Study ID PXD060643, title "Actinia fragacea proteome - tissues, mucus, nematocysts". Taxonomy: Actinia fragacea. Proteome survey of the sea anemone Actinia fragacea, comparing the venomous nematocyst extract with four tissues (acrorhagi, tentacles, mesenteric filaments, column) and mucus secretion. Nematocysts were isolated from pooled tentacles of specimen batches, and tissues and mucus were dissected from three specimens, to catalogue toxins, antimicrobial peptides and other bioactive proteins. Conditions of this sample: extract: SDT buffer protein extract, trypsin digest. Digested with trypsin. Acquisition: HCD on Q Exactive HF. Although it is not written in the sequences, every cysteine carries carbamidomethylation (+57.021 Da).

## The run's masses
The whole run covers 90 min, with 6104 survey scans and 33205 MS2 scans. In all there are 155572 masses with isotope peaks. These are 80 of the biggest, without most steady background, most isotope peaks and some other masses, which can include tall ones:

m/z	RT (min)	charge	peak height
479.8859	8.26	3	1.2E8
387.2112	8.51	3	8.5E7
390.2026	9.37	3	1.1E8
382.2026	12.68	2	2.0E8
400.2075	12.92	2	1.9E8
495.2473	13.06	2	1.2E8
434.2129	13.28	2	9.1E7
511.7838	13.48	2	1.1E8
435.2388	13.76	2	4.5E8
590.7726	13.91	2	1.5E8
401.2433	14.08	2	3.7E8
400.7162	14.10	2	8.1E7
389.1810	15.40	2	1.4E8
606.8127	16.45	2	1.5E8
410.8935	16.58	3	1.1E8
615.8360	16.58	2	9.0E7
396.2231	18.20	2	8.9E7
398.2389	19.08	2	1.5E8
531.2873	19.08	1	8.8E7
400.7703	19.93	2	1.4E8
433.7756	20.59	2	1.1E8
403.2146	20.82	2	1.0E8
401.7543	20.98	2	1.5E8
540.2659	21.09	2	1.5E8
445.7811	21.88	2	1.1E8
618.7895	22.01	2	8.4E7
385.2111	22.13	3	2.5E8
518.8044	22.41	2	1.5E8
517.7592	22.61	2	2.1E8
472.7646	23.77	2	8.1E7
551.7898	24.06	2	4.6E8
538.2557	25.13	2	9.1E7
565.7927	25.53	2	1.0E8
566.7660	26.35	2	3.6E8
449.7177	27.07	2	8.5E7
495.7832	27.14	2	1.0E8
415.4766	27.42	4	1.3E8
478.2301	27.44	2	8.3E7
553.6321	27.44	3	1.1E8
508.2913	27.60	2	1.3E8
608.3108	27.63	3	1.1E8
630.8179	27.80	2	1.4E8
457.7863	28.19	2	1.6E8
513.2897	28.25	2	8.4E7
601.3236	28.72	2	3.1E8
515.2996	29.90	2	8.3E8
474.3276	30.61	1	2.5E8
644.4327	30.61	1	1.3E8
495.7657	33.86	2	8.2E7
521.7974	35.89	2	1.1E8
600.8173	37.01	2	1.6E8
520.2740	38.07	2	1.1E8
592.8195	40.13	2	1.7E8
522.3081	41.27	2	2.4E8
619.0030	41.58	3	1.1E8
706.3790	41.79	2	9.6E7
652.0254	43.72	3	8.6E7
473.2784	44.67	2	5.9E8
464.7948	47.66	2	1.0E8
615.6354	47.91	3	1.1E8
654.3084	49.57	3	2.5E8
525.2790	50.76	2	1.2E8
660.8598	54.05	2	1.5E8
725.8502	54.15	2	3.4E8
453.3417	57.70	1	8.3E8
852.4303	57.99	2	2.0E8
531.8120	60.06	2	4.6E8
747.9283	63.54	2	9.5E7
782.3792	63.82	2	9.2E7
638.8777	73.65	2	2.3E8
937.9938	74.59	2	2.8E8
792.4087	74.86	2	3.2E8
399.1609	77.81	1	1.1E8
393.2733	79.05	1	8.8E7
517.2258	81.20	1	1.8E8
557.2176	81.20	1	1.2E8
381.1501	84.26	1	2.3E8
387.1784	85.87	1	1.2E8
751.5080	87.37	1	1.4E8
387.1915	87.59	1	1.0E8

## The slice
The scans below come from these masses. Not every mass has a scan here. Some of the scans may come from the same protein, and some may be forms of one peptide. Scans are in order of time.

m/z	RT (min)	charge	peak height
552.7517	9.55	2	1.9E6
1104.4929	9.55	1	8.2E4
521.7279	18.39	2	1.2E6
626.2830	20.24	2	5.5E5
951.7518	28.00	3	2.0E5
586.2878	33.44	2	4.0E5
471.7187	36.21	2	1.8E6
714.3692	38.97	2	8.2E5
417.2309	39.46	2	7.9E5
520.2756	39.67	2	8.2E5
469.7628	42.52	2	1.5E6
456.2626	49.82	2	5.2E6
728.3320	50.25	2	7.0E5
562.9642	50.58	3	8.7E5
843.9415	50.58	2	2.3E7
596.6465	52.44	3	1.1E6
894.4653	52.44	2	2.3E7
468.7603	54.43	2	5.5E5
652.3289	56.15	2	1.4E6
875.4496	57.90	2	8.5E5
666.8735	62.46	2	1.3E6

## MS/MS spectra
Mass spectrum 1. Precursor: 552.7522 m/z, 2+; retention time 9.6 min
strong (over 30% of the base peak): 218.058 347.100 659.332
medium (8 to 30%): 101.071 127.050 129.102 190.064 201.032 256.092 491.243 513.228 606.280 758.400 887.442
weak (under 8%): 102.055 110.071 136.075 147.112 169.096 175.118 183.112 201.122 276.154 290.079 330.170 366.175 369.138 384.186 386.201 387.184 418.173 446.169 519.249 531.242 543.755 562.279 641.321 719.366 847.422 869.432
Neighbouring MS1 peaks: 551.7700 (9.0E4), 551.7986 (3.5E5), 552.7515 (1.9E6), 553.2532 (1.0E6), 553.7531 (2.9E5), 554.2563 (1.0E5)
Interpretation: GCEVPASQEK - 0.99
Peaks accounted for: 147.112 y(1); 276.154 y(2); 491.243 y(4); 562.279 y(5); 659.332 y(6); 330.170 y(6)++; 758.400 y(7); 887.442 y(8); 218.058 b(2); 347.100 b(3); 446.169 b(4); 129.102 y(1)-H2O; 386.201 y(3)-H2O; 387.184 y(3)-NH3; 641.321 y(6)-H2O; 869.432 y(8)-H2O; 190.064 a(2); 418.173 a(4); 169.096 int. PA; 290.079 int. CE; 384.186 int. PASQ; 513.228 int. PASQE; 101.071 immonium Q; 102.055 immonium E

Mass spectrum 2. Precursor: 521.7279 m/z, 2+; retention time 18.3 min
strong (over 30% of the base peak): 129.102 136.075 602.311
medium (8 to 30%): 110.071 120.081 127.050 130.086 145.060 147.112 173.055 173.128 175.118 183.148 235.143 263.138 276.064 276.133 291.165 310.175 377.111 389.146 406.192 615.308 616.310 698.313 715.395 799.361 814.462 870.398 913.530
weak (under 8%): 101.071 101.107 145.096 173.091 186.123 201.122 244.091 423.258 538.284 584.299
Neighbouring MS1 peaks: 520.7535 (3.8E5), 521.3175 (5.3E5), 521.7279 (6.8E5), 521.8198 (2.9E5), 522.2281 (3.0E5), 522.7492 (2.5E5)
Interpretation: GDATCDIYK - 0.99
Peaks accounted for: 147.112 y(1); 310.175 y(2); 423.258 y(3); 538.284 y(4); 698.313 y(5); 799.361 y(6); 870.398 y(7); 173.055 b(2); 244.091 b(3); 129.102 y(1)-H2O; 130.086 y(1)-NH3; 145.060 a(2); 377.111 int. TCD; 389.146 int. CDI; 101.107 immonium K; 136.075 immonium Y

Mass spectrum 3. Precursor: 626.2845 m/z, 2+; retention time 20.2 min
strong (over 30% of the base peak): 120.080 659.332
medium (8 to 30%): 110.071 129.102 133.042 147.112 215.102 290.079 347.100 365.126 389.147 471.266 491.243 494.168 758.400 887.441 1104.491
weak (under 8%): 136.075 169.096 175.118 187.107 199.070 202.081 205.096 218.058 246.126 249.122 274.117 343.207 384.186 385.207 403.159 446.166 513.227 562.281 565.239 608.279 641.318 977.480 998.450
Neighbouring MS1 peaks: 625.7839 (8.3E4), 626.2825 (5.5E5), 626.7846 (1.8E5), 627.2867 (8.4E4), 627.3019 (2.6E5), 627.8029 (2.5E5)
Relative to scan 1, the neutral mass is about 147.06 Da heavier. Shared peaks include scan 1's y(1), y(4), y(5), y(6), y(7) and y(8). Shifted by that mass: that scan's b(2) to 365.126 (b(3) here), b(3) to 494.168 (b(4) here).
Interpretation: FGCEVPASQEK - 0.99
Peaks accounted for: 147.112 y(1); 491.243 y(4); 562.281 y(5); 659.332 y(6); 758.400 y(7); 887.441 y(8); 1104.491 y(10); 205.096 b(2); 365.126 b(3); 494.168 b(4); 129.102 y(1)-H2O; 641.318 y(6)-H2O; 169.096 int. PA; 218.058 int. GC; 290.079 int. CE; 347.100 int. GCE; 384.186 int. PASQ; 389.147 int. CEV; 446.166 int. GCEV; 513.227 int. PASQE; 120.080 immonium F; 133.042 immonium C(cam)

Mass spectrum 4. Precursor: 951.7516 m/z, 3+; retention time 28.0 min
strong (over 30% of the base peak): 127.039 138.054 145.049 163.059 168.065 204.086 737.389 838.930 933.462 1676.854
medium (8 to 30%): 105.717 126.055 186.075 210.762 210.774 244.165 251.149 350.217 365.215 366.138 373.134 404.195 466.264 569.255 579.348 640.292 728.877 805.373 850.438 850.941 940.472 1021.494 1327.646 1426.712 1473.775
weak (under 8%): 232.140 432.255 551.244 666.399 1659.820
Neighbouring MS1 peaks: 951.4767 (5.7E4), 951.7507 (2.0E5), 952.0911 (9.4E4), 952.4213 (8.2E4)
Interpretation: LHVFSN[Glycan:HexNAc2Hex6]TSGVTVGR as its M+1 isotope - 0.90
Peaks accounted for: 232.140 y(2); 432.255 y(4); 251.149 b(2); 350.217 b(3); 138.054 HexNAc fragment; 168.065 HexNAc-2H2O; 186.075 HexNAc-H2O; 204.086 HexNAc; 366.138 HexHexNAc; 737.389 Y0++; 838.930 Y1++; 940.472 Y2++; 1021.494 Y3++; 1473.775 Y0; 1676.854 Y1

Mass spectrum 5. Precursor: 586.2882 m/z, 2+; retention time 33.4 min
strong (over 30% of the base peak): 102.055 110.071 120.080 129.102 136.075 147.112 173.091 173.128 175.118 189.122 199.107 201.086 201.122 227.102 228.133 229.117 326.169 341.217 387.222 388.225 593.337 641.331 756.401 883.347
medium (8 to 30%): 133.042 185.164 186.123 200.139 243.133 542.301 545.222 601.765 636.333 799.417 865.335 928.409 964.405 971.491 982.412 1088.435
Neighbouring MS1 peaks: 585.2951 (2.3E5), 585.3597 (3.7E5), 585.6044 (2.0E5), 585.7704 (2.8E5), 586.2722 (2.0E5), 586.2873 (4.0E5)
Interpretation: AENTYTVFAR - 0.80
Peaks accounted for: 175.118 y(1); 593.337 y(5); 756.401 y(6); 971.491 y(8); 201.086 b(2); 173.091 a(2); 102.055 immonium E; 120.080 immonium F; 136.075 immonium Y

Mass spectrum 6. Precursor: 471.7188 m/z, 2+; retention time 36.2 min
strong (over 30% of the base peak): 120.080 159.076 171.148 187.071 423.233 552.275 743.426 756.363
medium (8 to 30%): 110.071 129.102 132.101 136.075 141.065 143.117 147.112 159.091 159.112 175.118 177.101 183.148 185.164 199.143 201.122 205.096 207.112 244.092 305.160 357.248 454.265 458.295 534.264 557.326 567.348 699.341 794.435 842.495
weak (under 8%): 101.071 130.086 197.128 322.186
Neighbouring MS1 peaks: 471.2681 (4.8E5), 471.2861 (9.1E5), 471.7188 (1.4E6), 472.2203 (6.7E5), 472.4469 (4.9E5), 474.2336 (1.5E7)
Interpretation: DAGFETFR - 0.99
Peaks accounted for: 175.118 y(1); 322.186 y(2); 423.233 y(3); 552.275 y(4); 699.341 y(5); 756.363 y(6); 187.071 b(2); 244.092 b(3); 305.160 y(2)-NH3; 534.264 y(4)-H2O; 159.076 a(2); 177.101 int. GF-CO; 205.096 int. GF; 120.080 immonium F

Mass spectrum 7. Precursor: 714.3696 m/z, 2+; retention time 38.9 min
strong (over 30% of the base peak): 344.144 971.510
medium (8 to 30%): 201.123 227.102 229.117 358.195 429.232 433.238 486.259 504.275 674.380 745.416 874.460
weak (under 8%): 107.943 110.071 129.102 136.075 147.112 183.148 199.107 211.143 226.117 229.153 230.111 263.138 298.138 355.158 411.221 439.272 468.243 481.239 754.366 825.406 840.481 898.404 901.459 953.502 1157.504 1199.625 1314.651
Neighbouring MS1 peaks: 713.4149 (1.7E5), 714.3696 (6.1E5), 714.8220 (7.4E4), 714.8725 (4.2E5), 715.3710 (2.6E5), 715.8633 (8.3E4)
Interpretation: IDDLPEAGIASQAK - 0.99
Peaks accounted for: 147.112 y(1); 433.238 y(4); 504.275 y(5); 674.380 y(7); 745.416 y(8); 874.460 y(9); 971.510 y(10); 486.259 y(10)++; 1199.625 y(12); 1314.651 y(13); 229.117 b(2); 344.144 b(3); 129.102 y(1)-H2O; 953.502 y(10)-H2O; 201.123 a(2); 183.148 int. LP-CO; 199.107 int. PE-CO; 211.143 int. LP; 227.102 int. PE; 298.138 int. PEA; 355.158 int. PEAG; 411.221 int. LPEA; 468.243 int. PEAGI

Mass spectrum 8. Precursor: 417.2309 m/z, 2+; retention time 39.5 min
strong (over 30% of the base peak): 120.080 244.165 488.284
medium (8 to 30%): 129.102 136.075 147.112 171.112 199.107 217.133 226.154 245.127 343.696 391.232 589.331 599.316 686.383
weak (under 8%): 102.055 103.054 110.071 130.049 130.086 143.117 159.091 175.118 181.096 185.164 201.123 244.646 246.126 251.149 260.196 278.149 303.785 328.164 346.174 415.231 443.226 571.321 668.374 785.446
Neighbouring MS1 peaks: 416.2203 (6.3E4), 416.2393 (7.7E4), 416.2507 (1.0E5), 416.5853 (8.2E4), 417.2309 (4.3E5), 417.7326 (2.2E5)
Interpretation: FPTPFPK - 0.99
Peaks accounted for: 147.112 y(1); 244.165 y(2); 391.232 y(3); 488.284 y(4); 244.646 y(4)++; 589.331 y(5); 686.383 y(6); 343.696 y(6)++; 245.127 b(2); 346.174 b(3); 443.226 b(4); 129.102 y(1)-H2O; 130.086 y(1)-NH3; 226.154 y(2)-H2O; 571.321 y(5)-H2O; 668.374 y(6)-H2O; 328.164 b(3)-H2O; 217.133 a(2); 415.231 a(4); 171.112 int. PT-CO; 181.096 int. PT-H2O; 199.107 int. PT; 120.080 immonium F

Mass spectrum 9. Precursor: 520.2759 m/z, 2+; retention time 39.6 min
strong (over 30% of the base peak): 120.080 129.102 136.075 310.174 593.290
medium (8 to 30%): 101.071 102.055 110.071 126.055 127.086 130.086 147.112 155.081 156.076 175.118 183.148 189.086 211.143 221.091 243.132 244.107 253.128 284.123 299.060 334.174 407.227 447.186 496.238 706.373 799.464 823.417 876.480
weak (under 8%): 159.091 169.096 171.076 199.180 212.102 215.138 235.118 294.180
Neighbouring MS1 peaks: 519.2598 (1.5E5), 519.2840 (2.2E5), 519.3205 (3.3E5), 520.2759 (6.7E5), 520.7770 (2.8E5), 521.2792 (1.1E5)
Interpretation: YGILPGEYK - 0.99
Peaks accounted for: 147.112 y(1); 310.174 y(2); 496.238 y(4); 593.290 y(5); 706.373 y(6); 876.480 y(8); 221.091 b(2); 334.174 b(3); 129.102 y(1)-H2O; 130.086 y(1)-NH3; 127.086 int. PG-CO; 155.081 int. PG; 183.148 int. LP-CO; 211.143 int. LP; 284.123 int. PGE; 447.186 int. PGEY; 102.055 immonium E; 136.075 immonium Y

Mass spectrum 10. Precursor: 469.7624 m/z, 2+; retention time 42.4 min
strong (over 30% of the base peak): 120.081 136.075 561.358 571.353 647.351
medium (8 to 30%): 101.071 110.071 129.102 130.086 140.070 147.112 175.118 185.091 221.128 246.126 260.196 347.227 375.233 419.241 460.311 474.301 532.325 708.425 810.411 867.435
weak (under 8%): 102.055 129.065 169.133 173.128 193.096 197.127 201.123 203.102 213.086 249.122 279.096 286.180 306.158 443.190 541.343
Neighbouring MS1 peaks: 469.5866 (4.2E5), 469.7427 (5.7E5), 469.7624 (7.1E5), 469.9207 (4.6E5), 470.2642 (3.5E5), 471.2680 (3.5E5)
Interpretation: ETFTLSIK - 0.99
Peaks accounted for: 147.112 y(1); 260.196 y(2); 347.227 y(3); 460.311 y(4); 561.358 y(5); 708.425 y(6); 129.102 y(1)-H2O; 130.086 y(1)-NH3; 213.086 b(2)-H2O; 102.055 a(1); 203.102 a(2); 120.081 immonium F

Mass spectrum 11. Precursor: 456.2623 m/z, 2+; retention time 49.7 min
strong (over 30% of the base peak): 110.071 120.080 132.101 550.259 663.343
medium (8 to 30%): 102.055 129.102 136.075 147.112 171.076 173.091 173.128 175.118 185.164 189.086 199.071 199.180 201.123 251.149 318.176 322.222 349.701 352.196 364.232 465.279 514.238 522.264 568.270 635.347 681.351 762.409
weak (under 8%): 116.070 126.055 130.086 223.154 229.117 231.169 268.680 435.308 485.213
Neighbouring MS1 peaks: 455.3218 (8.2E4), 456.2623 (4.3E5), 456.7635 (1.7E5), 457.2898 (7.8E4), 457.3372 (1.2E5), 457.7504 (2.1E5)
Interpretation: ESTLHLVL - 0.50
Peaks accounted for: 132.101 y(1); 231.169 y(2); 568.270 b(5); 681.351 b(6); 199.071 b(2)-H2O; 550.259 b(5)-H2O; 663.343 b(6)-H2O; 762.409 b(7)-H2O; 102.055 a(1); 189.086 a(2); 223.154 int. LH-CO; 251.149 int. LH; 352.196 int. TLH; 364.232 int. LHL; 465.279 int. TLHL; 110.071 immonium H

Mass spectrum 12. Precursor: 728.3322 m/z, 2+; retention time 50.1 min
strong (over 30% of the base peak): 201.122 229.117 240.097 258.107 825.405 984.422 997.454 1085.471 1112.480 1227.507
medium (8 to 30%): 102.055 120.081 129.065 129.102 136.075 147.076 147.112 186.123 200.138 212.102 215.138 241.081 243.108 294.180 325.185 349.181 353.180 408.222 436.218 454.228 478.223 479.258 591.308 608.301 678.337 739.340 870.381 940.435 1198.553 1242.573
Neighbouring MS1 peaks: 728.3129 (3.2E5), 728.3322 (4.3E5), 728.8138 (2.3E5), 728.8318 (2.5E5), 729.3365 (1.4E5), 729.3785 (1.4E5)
Interpretation: EQLTNMMEANFK - 0.99
Peaks accounted for: 147.112 y(1); 294.180 y(2); 408.222 y(3); 479.258 y(4); 608.301 y(5); 739.340 y(6); 870.381 y(7); 984.422 y(8); 1085.471 y(9); 1198.553 y(10); 258.107 b(2); 129.102 y(1)-H2O; 240.097 b(2)-H2O; 241.081 b(2)-NH3; 353.180 b(3)-H2O; 454.228 b(4)-H2O; 102.055 a(1); 215.138 int. LT; 120.081 immonium F
Probable second peptide in the scan: DLDDGDFSLESSR, charge 2, m/z 728.31; its peaks: 229.117 b(2); 349.181 y(3); 478.223 y(4); 591.308 y(5); 678.337 y(6); 825.405 y(7); 940.435 y(8); 997.454 y(9); 1112.480 y(10); 1227.507 y(11)

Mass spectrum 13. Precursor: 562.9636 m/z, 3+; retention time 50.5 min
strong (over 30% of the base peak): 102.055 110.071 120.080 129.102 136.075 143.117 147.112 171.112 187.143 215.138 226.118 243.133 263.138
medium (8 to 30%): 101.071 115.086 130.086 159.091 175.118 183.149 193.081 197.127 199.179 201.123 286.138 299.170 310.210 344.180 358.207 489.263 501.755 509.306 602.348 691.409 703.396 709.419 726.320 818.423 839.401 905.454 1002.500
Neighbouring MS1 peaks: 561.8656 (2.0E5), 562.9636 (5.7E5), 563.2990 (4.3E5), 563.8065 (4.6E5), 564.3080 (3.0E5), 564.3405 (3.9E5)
Interpretation: ITLEVEPSDTIENVK - 0.99
Peaks accounted for: 147.112 y(1); 489.263 y(4); 602.348 y(5); 703.396 y(6); 818.423 y(7); 905.454 y(8); 1002.500 y(9); 501.755 y(9)++; 215.138 b(2); 129.102 y(1)-H2O; 130.086 y(1)-NH3; 197.127 b(2)-H2O; 310.210 b(3)-H2O; 187.143 a(2); 344.180 int. TLE; 102.055 immonium E

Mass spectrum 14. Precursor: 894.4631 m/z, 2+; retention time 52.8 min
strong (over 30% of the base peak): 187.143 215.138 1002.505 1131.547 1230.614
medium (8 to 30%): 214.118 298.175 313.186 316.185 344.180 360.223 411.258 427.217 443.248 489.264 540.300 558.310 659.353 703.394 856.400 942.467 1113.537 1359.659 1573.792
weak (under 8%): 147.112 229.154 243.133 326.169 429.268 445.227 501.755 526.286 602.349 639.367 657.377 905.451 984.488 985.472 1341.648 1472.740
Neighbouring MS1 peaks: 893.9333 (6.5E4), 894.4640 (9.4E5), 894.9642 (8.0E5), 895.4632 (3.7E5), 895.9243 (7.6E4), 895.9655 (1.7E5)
Against scan 13, the neutral mass is about 101.04 Da heavier. Recurring here: scan 13's y(1), y(4), y(5), y(6), y(8), y(9) and y(9)++. Moved by the same mass: that scan's b(2) to 316.185 (b(3) here).
Interpretation: TITLEVEPSDTIENVK - 0.99
Peaks accounted for: 147.112 y(1); 360.223 y(3); 489.264 y(4); 602.349 y(5); 703.394 y(6); 905.451 y(8); 1002.505 y(9); 501.755 y(9)++; 1131.547 y(10); 1230.614 y(11); 1359.659 y(12); 1472.740 y(13); 1573.792 y(14); 215.138 b(2); 316.185 b(3); 429.268 b(4); 558.310 b(5); 657.377 b(6); 229.154 y(2)-NH3; 984.488 y(9)-H2O; 985.472 y(9)-NH3; 1113.537 y(10)-H2O; 1341.648 y(12)-H2O; 298.175 b(3)-H2O; 411.258 b(4)-H2O; 540.300 b(5)-H2O; 639.367 b(6)-H2O; 187.143 a(2); 214.118 int. NV; 243.133 int. LE; 326.169 int. VEP; 344.180 int. TLE; 443.248 int. TLEV

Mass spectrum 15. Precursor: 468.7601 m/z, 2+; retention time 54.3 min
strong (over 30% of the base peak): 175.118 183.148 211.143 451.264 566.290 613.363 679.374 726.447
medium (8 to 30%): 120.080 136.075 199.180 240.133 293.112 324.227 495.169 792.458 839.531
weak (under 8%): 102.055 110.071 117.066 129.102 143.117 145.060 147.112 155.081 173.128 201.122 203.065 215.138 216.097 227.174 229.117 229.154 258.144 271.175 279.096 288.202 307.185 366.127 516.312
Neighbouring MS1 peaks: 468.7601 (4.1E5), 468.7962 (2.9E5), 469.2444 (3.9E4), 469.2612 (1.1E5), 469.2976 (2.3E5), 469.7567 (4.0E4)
Interpretation: GSLIDYLR - 0.98
Peaks accounted for: 175.118 y(1); 288.202 y(2); 451.264 y(3); 566.290 y(4); 679.374 y(5); 792.458 y(6); 145.060 b(2); 258.144 b(3); 271.175 y(2)-NH3; 240.133 b(3)-H2O; 117.066 a(2); 136.075 immonium Y

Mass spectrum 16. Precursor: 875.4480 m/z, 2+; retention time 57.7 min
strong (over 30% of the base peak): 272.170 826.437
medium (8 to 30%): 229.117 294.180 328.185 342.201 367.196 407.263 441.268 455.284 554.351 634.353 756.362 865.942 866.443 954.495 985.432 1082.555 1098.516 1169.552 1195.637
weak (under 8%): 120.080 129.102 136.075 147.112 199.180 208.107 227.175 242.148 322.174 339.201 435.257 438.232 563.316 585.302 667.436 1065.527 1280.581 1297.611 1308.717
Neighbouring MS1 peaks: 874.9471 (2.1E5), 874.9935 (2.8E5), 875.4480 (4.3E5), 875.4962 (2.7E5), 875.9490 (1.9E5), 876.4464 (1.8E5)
Interpretation: EPLLQAINDGNFAGYK - 0.90
Peaks accounted for: 147.112 y(1); 367.196 y(3); 438.232 y(4); 585.302 y(5); 756.362 y(7); 985.432 y(9); 1098.516 y(10); 1169.552 y(11); 1297.611 y(12); 129.102 y(1)-H2O; 1280.581 y(12)-NH3; 322.174 b(3)-H2O; 435.257 b(4)-H2O; 563.316 b(5)-H2O; 634.353 b(6)-H2O; 866.443 p-H2O++; 120.080 immonium F; 136.075 immonium Y

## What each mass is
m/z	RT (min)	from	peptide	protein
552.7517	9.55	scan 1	GCEVPASQEK	Peptidyl-glycine alpha-amidating monooxygenase B-like isoform X1 (A0A6P8HEP5)
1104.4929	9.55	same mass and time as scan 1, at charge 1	GCEVPASQEK	Peptidyl-glycine alpha-amidating monooxygenase B-like isoform X1 (A0A6P8HEP5)
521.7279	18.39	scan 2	GDATCDIYK	Chymotrypsin-C-like (A0A6P8J215)
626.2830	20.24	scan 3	FGCEVPASQEK	Peptidyl-glycine alpha-amidating monooxygenase B-like isoform X1 (A0A6P8HEP5)
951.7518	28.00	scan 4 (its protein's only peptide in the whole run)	LHVFSN[Glycan:HexNAc2Hex6]TSGVTVGR as its M+1 isotope	Uncharacterized protein LOC116301671 (A0A6P8IIJ4) (rests on one peptide)
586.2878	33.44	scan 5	AENTYTVFAR (uncertain)	Chymotrypsin-C-like (A0A6P8J215), if the peptide is right
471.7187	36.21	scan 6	DAGFETFR	Guanylate-binding protein 2-like (A0A6P8JF70)
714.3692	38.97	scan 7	IDDLPEAGIASQAK	Xin actin-binding repeat-containing protein 2-like isoform X2 (A0A6P8H2I3)
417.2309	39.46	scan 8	FPTPFPK	Glutathione synthetase (A0A6P8IDZ1)
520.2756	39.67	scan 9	YGILPGEYK	Glutathione synthetase (A0A6P8IDZ1)
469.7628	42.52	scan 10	ETFTLSIK	Guanylate-binding protein 2-like (A0A6P8JF70)
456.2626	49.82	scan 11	ESTLHLVL (uncertain)	Ubiquitin-ribosomal protein eS31 fusion protein (A0A6P8IJS6), if the peptide is right
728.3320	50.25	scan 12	EQLTNMMEANFK	Guanylate-binding protein 2-like (A0A6P8JF70)
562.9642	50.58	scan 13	ITLEVEPSDTIENVK	Ubiquitin-ribosomal protein eS31 fusion protein (A0A6P8IJS6)
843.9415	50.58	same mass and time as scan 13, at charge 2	ITLEVEPSDTIENVK	Ubiquitin-ribosomal protein eS31 fusion protein (A0A6P8IJS6)
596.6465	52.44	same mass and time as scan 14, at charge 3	TITLEVEPSDTIENVK	Ubiquitin-ribosomal protein eS31 fusion protein (A0A6P8IJS6)
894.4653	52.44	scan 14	TITLEVEPSDTIENVK	Ubiquitin-ribosomal protein eS31 fusion protein (A0A6P8IJS6)
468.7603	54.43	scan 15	GSLIDYLR	Tyrosine-protein kinase (A0A6P8I9M1)
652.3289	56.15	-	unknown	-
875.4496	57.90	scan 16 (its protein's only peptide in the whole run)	EPLLQAINDGNFAGYK	Uncharacterized protein LOC116306472 isoform X1 (A0A6P8J2W0) (rests on one peptide)
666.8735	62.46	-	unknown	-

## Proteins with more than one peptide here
- Scans 1 and 3: 2 peptides of Peptidyl-glycine alpha-amidating monooxygenase B-like isoform X1 (LOC116290559, A0A6P8HEP5, Actinia tenebrosa). These scans cover residues 98-108 of its 696 residues.
- Scans 6, 10 and 12: 3 peptides of Guanylate-binding protein 2-like (LOC116308679, A0A6P8JF70, Actinia tenebrosa). These scans cover residues 382-389, 391-398 and 578-589 of its 648 residues.
- Scans 8 and 9: 2 peptides of Glutathione synthetase (LOC116300109, A0A6P8IDZ1, Actinia tenebrosa). These scans cover residues 52-58 and 290-298 of its 493 residues.
- Scans 13 and 14: 2 peptides of Ubiquitin-ribosomal protein eS31 fusion protein (LOC116302103, A0A6P8IJS6, Actinia tenebrosa). These scans cover residues 12-27 of its 157 residues. Scan 11 may belong here too.